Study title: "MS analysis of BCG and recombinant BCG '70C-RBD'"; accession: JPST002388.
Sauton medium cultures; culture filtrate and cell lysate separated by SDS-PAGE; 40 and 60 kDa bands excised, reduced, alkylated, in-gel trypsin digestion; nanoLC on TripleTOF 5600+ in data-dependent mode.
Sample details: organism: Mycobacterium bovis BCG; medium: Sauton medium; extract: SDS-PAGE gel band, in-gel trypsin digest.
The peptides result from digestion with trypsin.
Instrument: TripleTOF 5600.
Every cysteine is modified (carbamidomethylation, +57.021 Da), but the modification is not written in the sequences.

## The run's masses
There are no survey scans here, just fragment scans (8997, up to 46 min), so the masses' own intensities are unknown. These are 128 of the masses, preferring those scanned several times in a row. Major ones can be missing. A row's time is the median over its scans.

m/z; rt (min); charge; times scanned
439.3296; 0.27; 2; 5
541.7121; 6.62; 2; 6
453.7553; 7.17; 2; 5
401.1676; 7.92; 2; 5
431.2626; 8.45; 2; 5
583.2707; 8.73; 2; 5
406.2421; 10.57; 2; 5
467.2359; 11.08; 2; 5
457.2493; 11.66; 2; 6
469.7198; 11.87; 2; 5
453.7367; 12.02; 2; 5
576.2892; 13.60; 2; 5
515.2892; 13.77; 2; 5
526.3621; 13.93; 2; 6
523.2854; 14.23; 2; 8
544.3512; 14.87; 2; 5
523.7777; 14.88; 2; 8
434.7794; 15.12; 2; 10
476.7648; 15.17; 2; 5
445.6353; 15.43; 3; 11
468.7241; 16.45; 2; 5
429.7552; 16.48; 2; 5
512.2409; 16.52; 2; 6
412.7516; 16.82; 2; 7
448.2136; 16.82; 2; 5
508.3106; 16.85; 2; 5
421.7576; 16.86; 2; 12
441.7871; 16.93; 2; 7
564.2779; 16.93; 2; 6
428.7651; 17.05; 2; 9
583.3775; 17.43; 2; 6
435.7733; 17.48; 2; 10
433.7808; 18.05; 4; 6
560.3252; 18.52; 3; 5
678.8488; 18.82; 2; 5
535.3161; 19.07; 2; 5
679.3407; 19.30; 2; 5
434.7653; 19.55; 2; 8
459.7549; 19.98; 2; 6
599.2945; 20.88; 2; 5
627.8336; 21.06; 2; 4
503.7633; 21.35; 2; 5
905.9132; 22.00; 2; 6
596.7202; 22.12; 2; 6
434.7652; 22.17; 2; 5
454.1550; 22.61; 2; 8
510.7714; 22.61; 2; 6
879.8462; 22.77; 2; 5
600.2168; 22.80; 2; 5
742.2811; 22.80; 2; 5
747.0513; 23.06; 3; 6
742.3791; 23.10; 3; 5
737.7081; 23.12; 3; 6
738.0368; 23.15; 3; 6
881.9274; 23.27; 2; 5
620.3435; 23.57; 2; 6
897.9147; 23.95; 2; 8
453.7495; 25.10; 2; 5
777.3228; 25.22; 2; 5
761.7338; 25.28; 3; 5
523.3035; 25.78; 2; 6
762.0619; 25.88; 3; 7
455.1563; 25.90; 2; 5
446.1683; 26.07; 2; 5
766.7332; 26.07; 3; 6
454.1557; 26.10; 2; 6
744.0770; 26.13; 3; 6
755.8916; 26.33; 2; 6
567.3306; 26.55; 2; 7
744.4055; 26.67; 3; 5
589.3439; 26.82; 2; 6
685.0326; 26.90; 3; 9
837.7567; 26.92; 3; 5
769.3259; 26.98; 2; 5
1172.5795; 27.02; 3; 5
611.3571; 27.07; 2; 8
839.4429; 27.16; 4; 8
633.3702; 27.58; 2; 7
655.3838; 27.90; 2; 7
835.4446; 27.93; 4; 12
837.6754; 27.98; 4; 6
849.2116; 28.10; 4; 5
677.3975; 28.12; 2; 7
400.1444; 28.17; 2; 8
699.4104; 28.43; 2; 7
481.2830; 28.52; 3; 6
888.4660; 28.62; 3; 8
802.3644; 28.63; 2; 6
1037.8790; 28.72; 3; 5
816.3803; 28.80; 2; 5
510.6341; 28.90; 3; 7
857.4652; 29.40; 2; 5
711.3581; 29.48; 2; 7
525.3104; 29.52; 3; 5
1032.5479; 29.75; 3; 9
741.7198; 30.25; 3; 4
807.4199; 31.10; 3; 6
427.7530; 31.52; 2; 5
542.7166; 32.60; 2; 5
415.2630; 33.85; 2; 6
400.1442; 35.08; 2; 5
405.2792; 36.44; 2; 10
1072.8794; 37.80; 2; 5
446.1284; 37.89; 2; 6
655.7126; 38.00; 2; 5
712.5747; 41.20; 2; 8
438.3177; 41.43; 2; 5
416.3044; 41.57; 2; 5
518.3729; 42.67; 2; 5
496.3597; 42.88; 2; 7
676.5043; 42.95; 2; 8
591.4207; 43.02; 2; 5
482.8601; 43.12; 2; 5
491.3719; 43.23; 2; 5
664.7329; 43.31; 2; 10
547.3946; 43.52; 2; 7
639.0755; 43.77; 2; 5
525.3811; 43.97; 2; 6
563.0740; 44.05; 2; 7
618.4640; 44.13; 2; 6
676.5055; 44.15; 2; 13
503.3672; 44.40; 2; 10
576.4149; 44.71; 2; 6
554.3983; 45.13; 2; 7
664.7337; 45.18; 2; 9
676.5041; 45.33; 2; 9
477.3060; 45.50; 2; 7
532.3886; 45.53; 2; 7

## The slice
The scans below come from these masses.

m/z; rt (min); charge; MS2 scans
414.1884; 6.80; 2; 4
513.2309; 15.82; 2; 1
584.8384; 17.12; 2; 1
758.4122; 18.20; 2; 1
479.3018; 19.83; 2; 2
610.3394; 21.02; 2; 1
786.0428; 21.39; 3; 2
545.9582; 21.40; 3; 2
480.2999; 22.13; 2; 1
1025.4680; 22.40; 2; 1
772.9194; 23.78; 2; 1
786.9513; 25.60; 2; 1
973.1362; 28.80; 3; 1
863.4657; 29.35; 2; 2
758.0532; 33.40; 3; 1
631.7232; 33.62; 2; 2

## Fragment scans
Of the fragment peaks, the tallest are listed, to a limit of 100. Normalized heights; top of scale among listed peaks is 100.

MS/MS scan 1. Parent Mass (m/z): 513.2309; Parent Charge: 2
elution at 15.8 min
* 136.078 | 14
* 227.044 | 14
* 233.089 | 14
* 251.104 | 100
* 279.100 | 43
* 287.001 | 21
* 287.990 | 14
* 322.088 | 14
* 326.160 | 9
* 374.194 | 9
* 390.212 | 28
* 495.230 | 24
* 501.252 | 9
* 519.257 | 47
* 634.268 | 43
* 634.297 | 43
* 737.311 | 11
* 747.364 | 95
Assignment: DYLDETGGR (very high, 99%)
Peak annotations: imm(Y) at 136.078 | a2 at 251.104 | b2 at 279.100 | y7^2+ at 374.194 | y4 at 390.212 | y5-H2O at 501.252 | y5 at 519.257 | y6 at 634.268 | b6 at 737.311 | y7 at 747.364

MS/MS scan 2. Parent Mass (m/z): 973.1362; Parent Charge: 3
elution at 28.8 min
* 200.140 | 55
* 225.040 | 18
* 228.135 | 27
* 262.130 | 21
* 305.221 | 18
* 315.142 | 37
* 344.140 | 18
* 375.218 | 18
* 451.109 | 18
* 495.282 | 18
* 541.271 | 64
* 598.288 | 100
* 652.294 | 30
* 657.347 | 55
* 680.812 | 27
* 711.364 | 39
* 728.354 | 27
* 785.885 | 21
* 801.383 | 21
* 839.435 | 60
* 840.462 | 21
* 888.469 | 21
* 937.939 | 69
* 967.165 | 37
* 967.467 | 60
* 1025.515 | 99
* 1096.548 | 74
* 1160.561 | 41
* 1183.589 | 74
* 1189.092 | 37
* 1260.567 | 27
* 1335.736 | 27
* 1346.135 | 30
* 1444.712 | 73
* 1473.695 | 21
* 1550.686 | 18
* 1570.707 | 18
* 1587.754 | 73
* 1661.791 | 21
Assignment: NLPGFQGSGDGSAATLGGFSAWQLGGSYSK (high, 90%)
Peak annotations: a2 at 200.140 | b2 at 228.135 | y5-H2O^2+ at 262.130 | y5 at 541.271 | y6 at 598.288 | b6 at 657.347 | y7 at 711.364 | b8 at 801.383 | y8 at 839.435 | precursor-NH3^3+ at 967.467 | y9 at 1025.515 | y10 at 1096.548 | y11 at 1183.589 | y14 at 1444.712 | b16 at 1473.695 | b18-NH3 at 1570.707 | b18 at 1587.754

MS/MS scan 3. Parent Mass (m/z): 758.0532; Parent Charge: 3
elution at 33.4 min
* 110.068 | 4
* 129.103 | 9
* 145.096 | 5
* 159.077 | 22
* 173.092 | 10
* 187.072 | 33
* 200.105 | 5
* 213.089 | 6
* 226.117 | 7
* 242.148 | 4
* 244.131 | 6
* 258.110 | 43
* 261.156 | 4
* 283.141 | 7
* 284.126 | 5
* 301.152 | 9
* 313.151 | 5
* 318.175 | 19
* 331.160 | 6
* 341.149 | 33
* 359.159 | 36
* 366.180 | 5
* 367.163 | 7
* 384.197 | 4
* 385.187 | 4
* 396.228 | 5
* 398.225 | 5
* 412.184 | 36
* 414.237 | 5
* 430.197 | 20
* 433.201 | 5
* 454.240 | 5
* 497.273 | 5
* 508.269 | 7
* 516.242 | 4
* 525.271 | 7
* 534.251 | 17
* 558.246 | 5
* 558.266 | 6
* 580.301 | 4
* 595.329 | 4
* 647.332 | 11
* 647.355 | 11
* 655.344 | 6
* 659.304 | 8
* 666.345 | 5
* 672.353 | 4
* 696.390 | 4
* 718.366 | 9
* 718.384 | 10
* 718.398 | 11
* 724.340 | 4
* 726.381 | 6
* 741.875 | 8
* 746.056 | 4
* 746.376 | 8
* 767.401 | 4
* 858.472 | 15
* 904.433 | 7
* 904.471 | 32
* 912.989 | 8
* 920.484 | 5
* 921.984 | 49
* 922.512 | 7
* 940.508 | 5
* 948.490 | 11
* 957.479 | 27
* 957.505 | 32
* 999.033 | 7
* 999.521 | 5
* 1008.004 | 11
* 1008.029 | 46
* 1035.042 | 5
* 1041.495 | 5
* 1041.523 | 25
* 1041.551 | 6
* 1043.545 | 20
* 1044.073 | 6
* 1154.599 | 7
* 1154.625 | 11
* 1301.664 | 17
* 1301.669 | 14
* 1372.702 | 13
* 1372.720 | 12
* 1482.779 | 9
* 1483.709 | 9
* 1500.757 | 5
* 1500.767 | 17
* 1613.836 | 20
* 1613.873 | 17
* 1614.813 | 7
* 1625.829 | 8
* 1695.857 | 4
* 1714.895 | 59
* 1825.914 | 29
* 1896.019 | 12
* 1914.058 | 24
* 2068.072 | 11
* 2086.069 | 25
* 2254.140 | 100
Assignment: DAATAQTLQAFLHWAITDGNK (very high, 99%)
Peak annotations: y1-H2O at 129.103 | int. AT-CO at 145.096 | a2 at 159.077 | int. AT at 173.092 | b2 at 187.072 | int. AQ at 200.105 | int. LQ at 242.148 | y2-NH3 at 244.131 | b3 at 258.110 | y2 at 261.156 | y3-NH3 at 301.152 | y3 at 318.175 | a4 at 331.160 | b4-H2O at 341.149 | b4 at 359.159 | b5-H2O at 412.184 | int. AQTL at 414.237 | b5 at 430.197 | y4 at 433.201 | int. LHWA at 508.269 | y5-H2O at 516.242 | y5 at 534.251 | b6 at 558.246 | y6 at 647.332 | b7 at 659.304 | y18^3+ at 672.353 | y7 at 718.366 | y13-H2O^2+ at 741.875 | y16-H2O^2+ at 912.989 | b17^2+ at 920.484 | y16^2+ at 921.984 | y17-H2O^2+ at 948.490 | y17^2+ at 957.505 | y18-H2O^2+ at 999.033 | y18-NH3^2+ at 999.521 | y18^2+ at 1008.029 | y19-NH3^2+ at 1035.042 | y9 at 1041.523 | y19^2+ at 1043.545 | y10 at 1154.599 | y11 at 1301.664 | y12 at 1372.702 | y13-NH3 at 1483.709 | y13 at 1500.757 | y14 at 1613.836 | b15 at 1625.829 | y15 at 1714.895 | y16-NH3 at 1825.914 | y19-H2O at 2068.072 | y19 at 2086.069

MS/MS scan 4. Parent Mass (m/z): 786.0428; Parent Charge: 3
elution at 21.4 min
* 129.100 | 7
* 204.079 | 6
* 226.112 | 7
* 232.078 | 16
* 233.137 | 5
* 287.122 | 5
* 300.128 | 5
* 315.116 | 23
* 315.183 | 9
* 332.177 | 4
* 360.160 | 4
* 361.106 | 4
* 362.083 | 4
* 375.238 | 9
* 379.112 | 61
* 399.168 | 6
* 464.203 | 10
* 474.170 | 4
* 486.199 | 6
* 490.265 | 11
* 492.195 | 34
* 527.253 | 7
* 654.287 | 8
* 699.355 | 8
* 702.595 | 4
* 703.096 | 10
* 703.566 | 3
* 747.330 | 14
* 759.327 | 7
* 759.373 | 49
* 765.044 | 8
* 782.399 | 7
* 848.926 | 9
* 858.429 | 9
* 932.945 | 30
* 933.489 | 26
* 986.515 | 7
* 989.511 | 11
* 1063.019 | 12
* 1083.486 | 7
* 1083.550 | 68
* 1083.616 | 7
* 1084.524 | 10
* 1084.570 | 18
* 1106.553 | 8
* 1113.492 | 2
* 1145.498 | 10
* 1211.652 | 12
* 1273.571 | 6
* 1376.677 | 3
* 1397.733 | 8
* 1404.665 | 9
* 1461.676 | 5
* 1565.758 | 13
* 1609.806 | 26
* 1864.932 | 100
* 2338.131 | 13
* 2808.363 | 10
Assignment: CAM[+15.9949]LPASPDWKPGAVPGDDLSR (very high, 99%)
Peak annotations: a2 at 204.079 | b2 at 232.078 | b3-CH4SO at 315.116 | int. WK at 315.183 | b3-H2O at 361.106 | y3 at 375.238 | b3 at 379.112 | int. PDW at 399.168 | a4 at 464.203 | int. SPDW at 486.199 | y4 at 490.265 | b4 at 492.195 | int. PASPDW at 654.287 | y13^2+ at 699.355 | b7 at 747.330 | y7 at 759.373 | y16^2+ at 848.926 | y8 at 858.429 | y18^2+ at 932.945 | y10 at 986.515 | y19^2+ at 989.511 | y20^2+ at 1063.019 | y11 at 1083.550 | b10 at 1145.498 | y12 at 1211.652 | b11 at 1273.571 | y13 at 1397.733 | y15 at 1609.806 | y18 at 1864.932

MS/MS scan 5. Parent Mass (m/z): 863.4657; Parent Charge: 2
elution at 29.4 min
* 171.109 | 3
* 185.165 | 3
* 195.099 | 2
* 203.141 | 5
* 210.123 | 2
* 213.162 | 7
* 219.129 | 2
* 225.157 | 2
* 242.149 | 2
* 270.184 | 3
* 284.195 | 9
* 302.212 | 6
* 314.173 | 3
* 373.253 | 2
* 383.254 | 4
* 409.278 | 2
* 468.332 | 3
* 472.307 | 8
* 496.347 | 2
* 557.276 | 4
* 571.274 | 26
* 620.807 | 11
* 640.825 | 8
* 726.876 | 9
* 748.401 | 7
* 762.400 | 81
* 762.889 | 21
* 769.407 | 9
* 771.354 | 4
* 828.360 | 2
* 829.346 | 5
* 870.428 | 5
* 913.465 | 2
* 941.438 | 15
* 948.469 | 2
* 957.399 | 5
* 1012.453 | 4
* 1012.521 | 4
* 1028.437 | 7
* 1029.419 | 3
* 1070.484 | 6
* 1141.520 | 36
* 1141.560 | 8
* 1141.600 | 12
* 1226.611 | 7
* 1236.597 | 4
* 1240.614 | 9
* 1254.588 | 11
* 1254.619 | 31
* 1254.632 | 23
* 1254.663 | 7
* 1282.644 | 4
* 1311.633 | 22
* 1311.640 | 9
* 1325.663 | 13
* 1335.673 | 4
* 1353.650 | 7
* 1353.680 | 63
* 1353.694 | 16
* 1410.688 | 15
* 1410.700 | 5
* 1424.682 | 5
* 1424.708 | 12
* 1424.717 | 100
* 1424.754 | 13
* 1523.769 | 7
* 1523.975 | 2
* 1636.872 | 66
Assignment: LAGAYGEHAAAEIVAVLA (very high, 99%)
Peak annotations: int. IV-CO at 185.165 | y2 at 203.141 | int. IV at 213.162 | b3 at 242.149 | int. VAV at 270.184 | y3-H2O at 284.195 | y3 at 302.212 | int. AEI at 314.173 | y5 at 472.307 | b12^2+ at 571.274 | b16^2+ at 762.400 | b9 at 870.428 | b10 at 941.438 | b12 at 1141.520 | a13 at 1226.611 | b13-H2O at 1236.597 | b13 at 1254.619 | b14-H2O at 1335.673 | b14 at 1353.680 | b15 at 1424.717 | b16 at 1523.769 | b17 at 1636.872

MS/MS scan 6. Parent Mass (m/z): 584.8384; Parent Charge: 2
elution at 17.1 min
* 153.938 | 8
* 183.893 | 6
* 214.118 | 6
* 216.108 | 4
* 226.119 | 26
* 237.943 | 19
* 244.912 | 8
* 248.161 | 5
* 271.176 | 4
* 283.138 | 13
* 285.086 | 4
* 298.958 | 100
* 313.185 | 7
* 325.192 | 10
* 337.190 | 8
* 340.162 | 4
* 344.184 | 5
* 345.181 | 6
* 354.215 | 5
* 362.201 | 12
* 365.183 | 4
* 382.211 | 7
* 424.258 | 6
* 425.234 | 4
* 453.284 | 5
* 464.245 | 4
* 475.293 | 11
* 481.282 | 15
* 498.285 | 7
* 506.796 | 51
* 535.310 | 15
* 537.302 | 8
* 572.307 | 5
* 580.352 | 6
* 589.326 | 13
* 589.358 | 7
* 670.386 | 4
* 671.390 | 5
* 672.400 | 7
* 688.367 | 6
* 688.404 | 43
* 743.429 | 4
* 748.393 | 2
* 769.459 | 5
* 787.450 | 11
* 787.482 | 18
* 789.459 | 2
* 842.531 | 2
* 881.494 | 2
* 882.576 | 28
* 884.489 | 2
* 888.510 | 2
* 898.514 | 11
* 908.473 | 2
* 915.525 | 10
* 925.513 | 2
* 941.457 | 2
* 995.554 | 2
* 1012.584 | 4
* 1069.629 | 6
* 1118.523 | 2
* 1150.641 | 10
Assignment: VGPQVVNINTK (very high, 99%)
Peak annotations: int. PQ at 226.119 | y2 at 248.161 | int. PQV at 325.192 | y3-NH3 at 345.181 | a4 at 354.215 | y3 at 362.201 | b4-NH3 at 365.183 | b4 at 382.211 | int. PQVV at 424.258 | a5 at 453.284 | b5-NH3 at 464.245 | y4 at 475.293 | b5 at 481.282 | y9-NH3^2+ at 498.285 | y9^2+ at 506.796 | y10^2+ at 535.310 | y5-NH3 at 572.307 | b6 at 580.352 | y5 at 589.326 | y6-H2O at 670.386 | y6-NH3 at 671.390 | y6 at 688.404 | y7-H2O at 769.459 | y7 at 787.482 | b8-H2O at 789.459 | y8-NH3 at 898.514 | y8 at 915.525 | y9-NH3 at 995.554 | y9 at 1012.584 | y10 at 1069.629

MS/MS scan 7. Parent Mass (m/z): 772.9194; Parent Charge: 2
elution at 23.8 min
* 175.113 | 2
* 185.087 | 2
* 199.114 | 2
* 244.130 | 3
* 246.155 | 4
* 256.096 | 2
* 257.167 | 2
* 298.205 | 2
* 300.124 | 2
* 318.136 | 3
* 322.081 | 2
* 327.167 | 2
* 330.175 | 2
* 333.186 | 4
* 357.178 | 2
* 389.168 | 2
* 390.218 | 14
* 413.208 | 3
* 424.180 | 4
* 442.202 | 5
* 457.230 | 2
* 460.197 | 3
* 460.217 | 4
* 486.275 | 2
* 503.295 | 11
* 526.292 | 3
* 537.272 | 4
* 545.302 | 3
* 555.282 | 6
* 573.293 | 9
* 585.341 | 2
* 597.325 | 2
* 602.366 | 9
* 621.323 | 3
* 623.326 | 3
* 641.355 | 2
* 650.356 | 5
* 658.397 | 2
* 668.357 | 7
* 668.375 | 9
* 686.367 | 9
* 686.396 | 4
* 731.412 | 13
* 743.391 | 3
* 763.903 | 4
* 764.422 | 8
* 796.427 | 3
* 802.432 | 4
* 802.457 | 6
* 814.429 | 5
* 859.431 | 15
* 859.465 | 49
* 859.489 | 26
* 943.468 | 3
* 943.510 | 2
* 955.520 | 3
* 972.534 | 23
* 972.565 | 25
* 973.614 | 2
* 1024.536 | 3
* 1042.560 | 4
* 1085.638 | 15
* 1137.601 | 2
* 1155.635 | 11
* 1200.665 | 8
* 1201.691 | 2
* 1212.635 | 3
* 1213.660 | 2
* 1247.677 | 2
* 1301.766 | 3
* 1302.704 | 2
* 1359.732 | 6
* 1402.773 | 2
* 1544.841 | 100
Assignment: AATTDLLGAEVIGSAR (very high, 99%)
Peak annotations: b3 at 244.130 | y2 at 246.155 | b4-H2O at 327.167 | y3 at 333.186 | int. GAEV at 357.178 | int. ATTD at 389.168 | b5 at 460.197 | y5-NH3 at 486.275 | y5 at 503.295 | b6-H2O at 555.282 | b6 at 573.293 | y6-NH3 at 585.341 | y6 at 602.366 | b7-H2O at 668.357 | b7 at 686.367 | y7 at 731.412 | b8 at 743.391 | precursor-H2O^2+ at 763.903 | b9-H2O at 796.427 | y8 at 802.432 | b9 at 814.429 | y9 at 859.465 | b10 at 943.468 | y10-NH3 at 955.520 | y10 at 972.534 | b11-H2O at 1024.536 | b11 at 1042.560 | y11 at 1085.638 | b12-H2O at 1137.601 | b12 at 1155.635 | y12 at 1200.665 | b13 at 1212.635 | y14 at 1402.773

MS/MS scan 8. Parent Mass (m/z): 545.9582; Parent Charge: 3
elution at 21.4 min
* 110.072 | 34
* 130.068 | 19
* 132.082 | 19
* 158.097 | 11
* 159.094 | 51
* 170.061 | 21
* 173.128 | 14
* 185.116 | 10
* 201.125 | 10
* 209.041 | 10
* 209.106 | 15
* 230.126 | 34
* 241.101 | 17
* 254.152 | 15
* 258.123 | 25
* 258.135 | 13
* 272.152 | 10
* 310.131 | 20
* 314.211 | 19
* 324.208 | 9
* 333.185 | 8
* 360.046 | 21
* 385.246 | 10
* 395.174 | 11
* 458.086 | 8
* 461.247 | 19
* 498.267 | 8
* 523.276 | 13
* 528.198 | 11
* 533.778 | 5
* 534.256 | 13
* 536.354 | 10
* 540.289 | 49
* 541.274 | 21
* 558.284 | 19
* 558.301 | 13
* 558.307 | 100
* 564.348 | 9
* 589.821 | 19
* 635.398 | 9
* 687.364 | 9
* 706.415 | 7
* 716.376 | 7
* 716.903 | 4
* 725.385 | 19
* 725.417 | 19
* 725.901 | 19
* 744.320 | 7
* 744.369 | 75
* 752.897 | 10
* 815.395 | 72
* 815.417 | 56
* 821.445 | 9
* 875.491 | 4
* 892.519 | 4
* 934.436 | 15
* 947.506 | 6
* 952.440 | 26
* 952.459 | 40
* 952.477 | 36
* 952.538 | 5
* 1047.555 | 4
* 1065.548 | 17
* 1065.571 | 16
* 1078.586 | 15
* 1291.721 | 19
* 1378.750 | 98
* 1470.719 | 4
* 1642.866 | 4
Assignment: WASLLIHAGEPGAGTR (very high, 99%)
Peak annotations: imm(H) at 110.072 | imm(W) at 159.094 | int. SL-CO at 173.128 | int. SL at 201.125 | a2 at 230.126 | b2 at 258.123 | int. SLL at 314.211 | y3 at 333.185 | int. ASLL at 385.246 | y5 at 461.247 | precursor-NH3^3+ at 540.289 | y6-NH3 at 541.274 | y6 at 558.301 | y12^2+ at 589.821 | y15-H2O^2+ at 716.376 | y15^2+ at 725.385 | y8 at 744.369 | y9 at 815.395 | b8 at 892.519 | y10-H2O at 934.436 | y10 at 952.459 | y11 at 1065.548 | b10 at 1078.586 | y13 at 1291.721 | y14 at 1378.750

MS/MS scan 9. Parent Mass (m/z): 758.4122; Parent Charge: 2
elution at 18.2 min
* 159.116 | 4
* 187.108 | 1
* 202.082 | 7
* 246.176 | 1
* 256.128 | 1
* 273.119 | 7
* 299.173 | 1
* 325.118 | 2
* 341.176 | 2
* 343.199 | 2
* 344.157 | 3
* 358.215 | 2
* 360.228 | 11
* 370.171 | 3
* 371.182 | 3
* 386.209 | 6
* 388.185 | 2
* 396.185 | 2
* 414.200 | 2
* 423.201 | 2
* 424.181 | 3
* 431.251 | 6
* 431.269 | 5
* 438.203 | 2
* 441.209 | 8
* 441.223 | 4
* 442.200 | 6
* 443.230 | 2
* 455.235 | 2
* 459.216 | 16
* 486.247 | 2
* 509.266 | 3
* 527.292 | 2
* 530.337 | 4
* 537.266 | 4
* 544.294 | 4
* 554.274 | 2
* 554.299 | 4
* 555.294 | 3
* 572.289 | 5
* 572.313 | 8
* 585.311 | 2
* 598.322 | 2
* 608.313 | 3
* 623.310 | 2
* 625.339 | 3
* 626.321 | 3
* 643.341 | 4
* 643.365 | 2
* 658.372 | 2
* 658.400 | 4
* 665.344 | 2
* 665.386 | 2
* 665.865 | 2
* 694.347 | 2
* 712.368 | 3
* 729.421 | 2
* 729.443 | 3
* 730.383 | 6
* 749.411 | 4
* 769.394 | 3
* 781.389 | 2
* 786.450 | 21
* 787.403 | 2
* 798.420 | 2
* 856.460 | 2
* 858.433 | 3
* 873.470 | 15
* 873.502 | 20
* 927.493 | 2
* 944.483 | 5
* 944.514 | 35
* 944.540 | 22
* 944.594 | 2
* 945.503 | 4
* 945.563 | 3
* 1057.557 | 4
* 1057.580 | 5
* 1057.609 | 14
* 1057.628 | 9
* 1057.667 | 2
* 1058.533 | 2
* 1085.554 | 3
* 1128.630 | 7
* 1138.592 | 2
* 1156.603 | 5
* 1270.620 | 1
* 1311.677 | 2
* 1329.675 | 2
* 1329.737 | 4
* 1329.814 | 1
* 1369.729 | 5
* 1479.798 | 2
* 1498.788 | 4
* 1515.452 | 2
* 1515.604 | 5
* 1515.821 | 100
Assignment: SVSNAIASGAQVANVK (very high, 99%)
Peak annotations: a2 at 159.116 | b2 at 187.108 | int. SN at 202.082 | b3-H2O at 256.128 | int. SNA at 273.119 | int. NAI at 299.173 | y3-NH3 at 343.199 | int. SGAQ at 344.157 | y3 at 360.228 | b4-H2O at 370.171 | b4 at 388.185 | y4 at 431.269 | b5-H2O at 441.209 | b5-NH3 at 442.200 | b5 at 459.216 | y5 at 530.337 | b6-H2O at 554.299 | b6 at 572.313 | b7-H2O at 625.339 | b7-NH3 at 626.321 | b7 at 643.341 | y6 at 658.400 | b8-H2O at 712.368 | y7 at 729.421 | b8 at 730.383 | precursor-H2O^2+ at 749.411 | b9-H2O at 769.394 | y8 at 786.450 | b9 at 787.403 | y9-NH3 at 856.460 | b10 at 858.433 | y9 at 873.470 | y10-NH3 at 927.493 | y10 at 944.514 | y11 at 1057.609 | b12 at 1085.554 | y12 at 1128.630 | b13-H2O at 1138.592 | b13 at 1156.603 | b14 at 1270.620 | y14-H2O at 1311.677 | y14 at 1329.737 | b15 at 1369.729 | precursor at 1515.821

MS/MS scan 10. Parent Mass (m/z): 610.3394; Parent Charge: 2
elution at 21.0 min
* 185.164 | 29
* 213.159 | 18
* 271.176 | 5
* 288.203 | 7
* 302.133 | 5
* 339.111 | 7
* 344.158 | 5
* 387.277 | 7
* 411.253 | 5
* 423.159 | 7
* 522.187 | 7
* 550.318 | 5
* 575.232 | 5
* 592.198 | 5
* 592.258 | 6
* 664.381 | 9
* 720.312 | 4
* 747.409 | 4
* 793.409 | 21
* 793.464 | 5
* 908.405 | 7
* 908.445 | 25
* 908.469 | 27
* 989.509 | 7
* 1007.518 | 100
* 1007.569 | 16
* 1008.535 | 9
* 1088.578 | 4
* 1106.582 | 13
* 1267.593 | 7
Assignment: IVVDENYVLR (very high, 99%)
Peak annotations: a2 at 185.164 | b2 at 213.159 | y2-NH3 at 271.176 | y2 at 288.203 | y3 at 387.277 | y5 at 664.381 | y6 at 793.409 | y7 at 908.445 | y8-H2O at 989.509 | y8 at 1007.518 | y9-H2O at 1088.578 | y9 at 1106.582

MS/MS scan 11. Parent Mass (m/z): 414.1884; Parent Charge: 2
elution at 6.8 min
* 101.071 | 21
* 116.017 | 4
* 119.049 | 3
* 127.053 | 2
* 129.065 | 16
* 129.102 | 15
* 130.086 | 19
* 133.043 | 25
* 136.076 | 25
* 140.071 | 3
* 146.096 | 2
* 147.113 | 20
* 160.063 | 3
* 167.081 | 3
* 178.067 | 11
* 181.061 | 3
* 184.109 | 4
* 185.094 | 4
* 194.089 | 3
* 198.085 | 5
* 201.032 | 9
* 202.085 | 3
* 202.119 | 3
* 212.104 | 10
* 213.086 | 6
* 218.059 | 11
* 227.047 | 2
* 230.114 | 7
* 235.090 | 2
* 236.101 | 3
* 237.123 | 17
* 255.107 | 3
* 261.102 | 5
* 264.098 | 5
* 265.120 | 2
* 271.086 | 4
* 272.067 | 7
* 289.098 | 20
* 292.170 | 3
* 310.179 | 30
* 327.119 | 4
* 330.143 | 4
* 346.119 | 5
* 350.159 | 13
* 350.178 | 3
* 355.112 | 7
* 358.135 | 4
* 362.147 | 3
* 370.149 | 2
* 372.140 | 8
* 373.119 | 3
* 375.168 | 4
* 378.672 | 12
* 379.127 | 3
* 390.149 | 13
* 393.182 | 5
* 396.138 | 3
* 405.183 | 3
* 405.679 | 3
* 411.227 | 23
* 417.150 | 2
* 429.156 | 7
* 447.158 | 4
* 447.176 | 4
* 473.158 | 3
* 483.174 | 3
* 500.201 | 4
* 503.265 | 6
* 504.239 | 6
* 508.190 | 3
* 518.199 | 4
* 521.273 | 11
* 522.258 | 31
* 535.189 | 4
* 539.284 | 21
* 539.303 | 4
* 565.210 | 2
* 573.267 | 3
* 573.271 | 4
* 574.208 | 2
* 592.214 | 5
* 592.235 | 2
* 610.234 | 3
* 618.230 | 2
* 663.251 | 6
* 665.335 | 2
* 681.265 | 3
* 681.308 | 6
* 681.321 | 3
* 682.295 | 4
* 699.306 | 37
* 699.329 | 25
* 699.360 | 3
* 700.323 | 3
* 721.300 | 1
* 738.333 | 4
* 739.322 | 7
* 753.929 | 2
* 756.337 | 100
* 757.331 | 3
Assignment: AGCQTYK (very high, 99%)
Peak annotations: a2 at 101.071 | b2 at 129.065 | y1-H2O at 129.102 | y1-NH3 at 130.086 | imm(C(cam)) at 133.043 | imm(Y) at 136.076 | y1 at 147.113 | int. QT-CO at 202.119 | int. QT-H2O at 212.104 | int. GC at 218.059 | int. QT at 230.114 | int. TY-CO at 237.123 | a3 at 261.102 | int. TY at 265.120 | b3-H2O at 271.086 | b3 at 289.098 | y2 at 310.179 | int. GCQ at 346.119 | y5^2+ at 350.159 | y6^2+ at 378.672 | precursor-H2O^2+ at 405.183 | precursor-NH3^2+ at 405.679 | y3 at 411.227 | b4 at 417.150 | b5-H2O at 500.201 | b5 at 518.199 | y4-H2O at 521.273 | y4-NH3 at 522.258 | y4 at 539.284 | b6-H2O at 663.251 | b6 at 681.265 | y5-H2O at 681.308 | y5-NH3 at 682.295 | y5 at 699.306 | y6-H2O at 738.333 | y6-NH3 at 739.322 | y6 at 756.337

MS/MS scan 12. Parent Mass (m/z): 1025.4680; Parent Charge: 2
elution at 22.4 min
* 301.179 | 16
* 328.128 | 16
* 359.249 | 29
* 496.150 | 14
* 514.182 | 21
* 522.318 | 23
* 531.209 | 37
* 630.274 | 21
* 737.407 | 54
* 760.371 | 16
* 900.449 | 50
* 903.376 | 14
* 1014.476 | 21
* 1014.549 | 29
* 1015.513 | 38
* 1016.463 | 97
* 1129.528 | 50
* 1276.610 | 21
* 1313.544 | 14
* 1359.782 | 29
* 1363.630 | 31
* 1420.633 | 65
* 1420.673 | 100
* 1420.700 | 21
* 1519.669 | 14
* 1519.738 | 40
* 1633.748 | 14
Assignment: QTDADVGSFDGGYGSAYLAR (high, 90%)
Peak annotations: y3 at 359.249 | b5-NH3 at 514.182 | b5 at 531.209 | b6 at 630.274 | y7 at 737.407 | y15^2+ at 760.371 | y8 at 900.449 | b9-H2O at 903.376 | precursor-H2O^2+ at 1016.463 | y11 at 1129.528 | y12 at 1276.610 | b13 at 1313.544 | y13 at 1363.630 | y14 at 1420.633 | y15 at 1519.738

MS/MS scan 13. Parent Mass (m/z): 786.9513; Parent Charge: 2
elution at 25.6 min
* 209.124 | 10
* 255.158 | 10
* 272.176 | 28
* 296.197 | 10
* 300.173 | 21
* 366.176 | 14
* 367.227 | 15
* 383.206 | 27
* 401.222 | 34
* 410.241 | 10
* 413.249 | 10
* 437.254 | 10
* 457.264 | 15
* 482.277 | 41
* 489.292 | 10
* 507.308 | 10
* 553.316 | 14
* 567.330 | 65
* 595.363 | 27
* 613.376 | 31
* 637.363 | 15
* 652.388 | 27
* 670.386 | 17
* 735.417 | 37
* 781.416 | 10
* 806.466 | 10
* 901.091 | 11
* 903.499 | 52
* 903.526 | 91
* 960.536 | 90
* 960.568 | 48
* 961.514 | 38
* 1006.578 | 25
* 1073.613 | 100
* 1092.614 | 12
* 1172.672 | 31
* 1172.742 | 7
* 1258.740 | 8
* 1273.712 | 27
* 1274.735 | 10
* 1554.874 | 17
Assignment: WLTVLGPAPAPPTPR (very high, 98%)
Peak annotations: y2 at 272.176 | b2 at 300.173 | b3-H2O at 383.206 | b3 at 401.222 | b4-H2O at 482.277 | y5 at 567.330 | b5-H2O at 595.363 | b5 at 613.376 | y13^2+ at 637.363 | b6-H2O at 652.388 | b6 at 670.386 | y7 at 735.417 | y8 at 806.466 | y9 at 903.499 | y10 at 960.536 | b10 at 1006.578 | y11 at 1073.613 | y12 at 1172.672 | y13 at 1273.712

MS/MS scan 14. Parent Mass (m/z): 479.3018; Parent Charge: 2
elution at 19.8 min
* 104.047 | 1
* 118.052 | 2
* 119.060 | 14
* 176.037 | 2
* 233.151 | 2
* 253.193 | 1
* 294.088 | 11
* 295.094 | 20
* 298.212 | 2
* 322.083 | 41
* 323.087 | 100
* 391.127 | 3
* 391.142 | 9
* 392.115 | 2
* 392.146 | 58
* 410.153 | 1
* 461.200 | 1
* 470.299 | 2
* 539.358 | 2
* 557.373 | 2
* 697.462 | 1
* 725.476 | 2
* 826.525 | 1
Assignment: no peptide assigned

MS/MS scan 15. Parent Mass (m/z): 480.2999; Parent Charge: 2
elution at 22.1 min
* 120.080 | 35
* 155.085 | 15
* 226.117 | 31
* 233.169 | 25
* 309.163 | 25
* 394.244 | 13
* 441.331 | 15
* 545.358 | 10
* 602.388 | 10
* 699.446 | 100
Assignment: FLPGATILK (high, 90%)
Peak annotations: imm(F) at 120.080 | int. PGA at 226.117 | a2 at 233.169 | y5 at 545.358 | y6 at 602.388 | y7 at 699.446

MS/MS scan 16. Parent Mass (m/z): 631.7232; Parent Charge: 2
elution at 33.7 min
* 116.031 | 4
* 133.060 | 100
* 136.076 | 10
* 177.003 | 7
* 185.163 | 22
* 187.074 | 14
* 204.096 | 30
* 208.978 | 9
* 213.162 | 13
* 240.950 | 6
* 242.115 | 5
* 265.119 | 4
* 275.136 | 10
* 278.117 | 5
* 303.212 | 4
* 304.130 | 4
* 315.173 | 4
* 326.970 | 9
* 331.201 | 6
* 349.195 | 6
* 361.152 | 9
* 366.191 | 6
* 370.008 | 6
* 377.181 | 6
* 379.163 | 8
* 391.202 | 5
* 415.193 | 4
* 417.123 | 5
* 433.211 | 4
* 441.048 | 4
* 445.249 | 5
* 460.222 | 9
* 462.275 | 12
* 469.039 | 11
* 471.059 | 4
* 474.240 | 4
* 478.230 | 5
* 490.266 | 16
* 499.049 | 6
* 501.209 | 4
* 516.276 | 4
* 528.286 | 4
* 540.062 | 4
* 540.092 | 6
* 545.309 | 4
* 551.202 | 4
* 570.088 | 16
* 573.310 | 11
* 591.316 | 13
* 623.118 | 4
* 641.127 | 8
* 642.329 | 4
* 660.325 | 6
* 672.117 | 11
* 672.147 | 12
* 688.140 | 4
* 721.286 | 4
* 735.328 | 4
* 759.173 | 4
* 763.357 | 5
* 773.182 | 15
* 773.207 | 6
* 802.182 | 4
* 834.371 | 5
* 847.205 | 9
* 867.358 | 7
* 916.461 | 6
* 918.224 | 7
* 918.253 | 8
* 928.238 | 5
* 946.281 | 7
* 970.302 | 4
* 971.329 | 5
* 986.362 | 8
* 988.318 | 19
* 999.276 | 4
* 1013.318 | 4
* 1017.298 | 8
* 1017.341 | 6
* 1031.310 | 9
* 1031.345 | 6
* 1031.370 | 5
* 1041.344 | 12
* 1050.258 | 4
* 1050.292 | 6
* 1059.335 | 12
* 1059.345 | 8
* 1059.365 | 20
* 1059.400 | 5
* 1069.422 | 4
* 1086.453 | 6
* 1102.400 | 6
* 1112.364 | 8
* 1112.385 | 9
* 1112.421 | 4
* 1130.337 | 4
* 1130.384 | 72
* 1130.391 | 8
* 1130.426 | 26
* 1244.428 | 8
Assignment: unknown

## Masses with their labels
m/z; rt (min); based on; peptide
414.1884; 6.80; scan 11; AGCQTYK
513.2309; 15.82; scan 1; DYLDETGGR
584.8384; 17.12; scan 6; VGPQVVNINTK
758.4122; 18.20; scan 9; SVSNAIASGAQVANVK
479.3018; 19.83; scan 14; unknown
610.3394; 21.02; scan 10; IVVDENYVLR
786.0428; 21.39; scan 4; CAM[+15.9949]LPASPDWKPGAVPGDDLSR
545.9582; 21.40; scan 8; WASLLIHAGEPGAGTR
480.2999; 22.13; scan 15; FLPGATILK
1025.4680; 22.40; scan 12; QTDADVGSFDGGYGSAYLAR
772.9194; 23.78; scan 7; AATTDLLGAEVIGSAR
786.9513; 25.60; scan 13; WLTVLGPAPAPPTPR
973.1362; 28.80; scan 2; NLPGFQGSGDGSAATLGGFSAWQLGGSYSK
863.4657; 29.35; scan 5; LAGAYGEHAAAEIVAVLA
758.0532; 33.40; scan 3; DAATAQTLQAFLHWAITDGNK
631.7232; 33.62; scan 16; unknown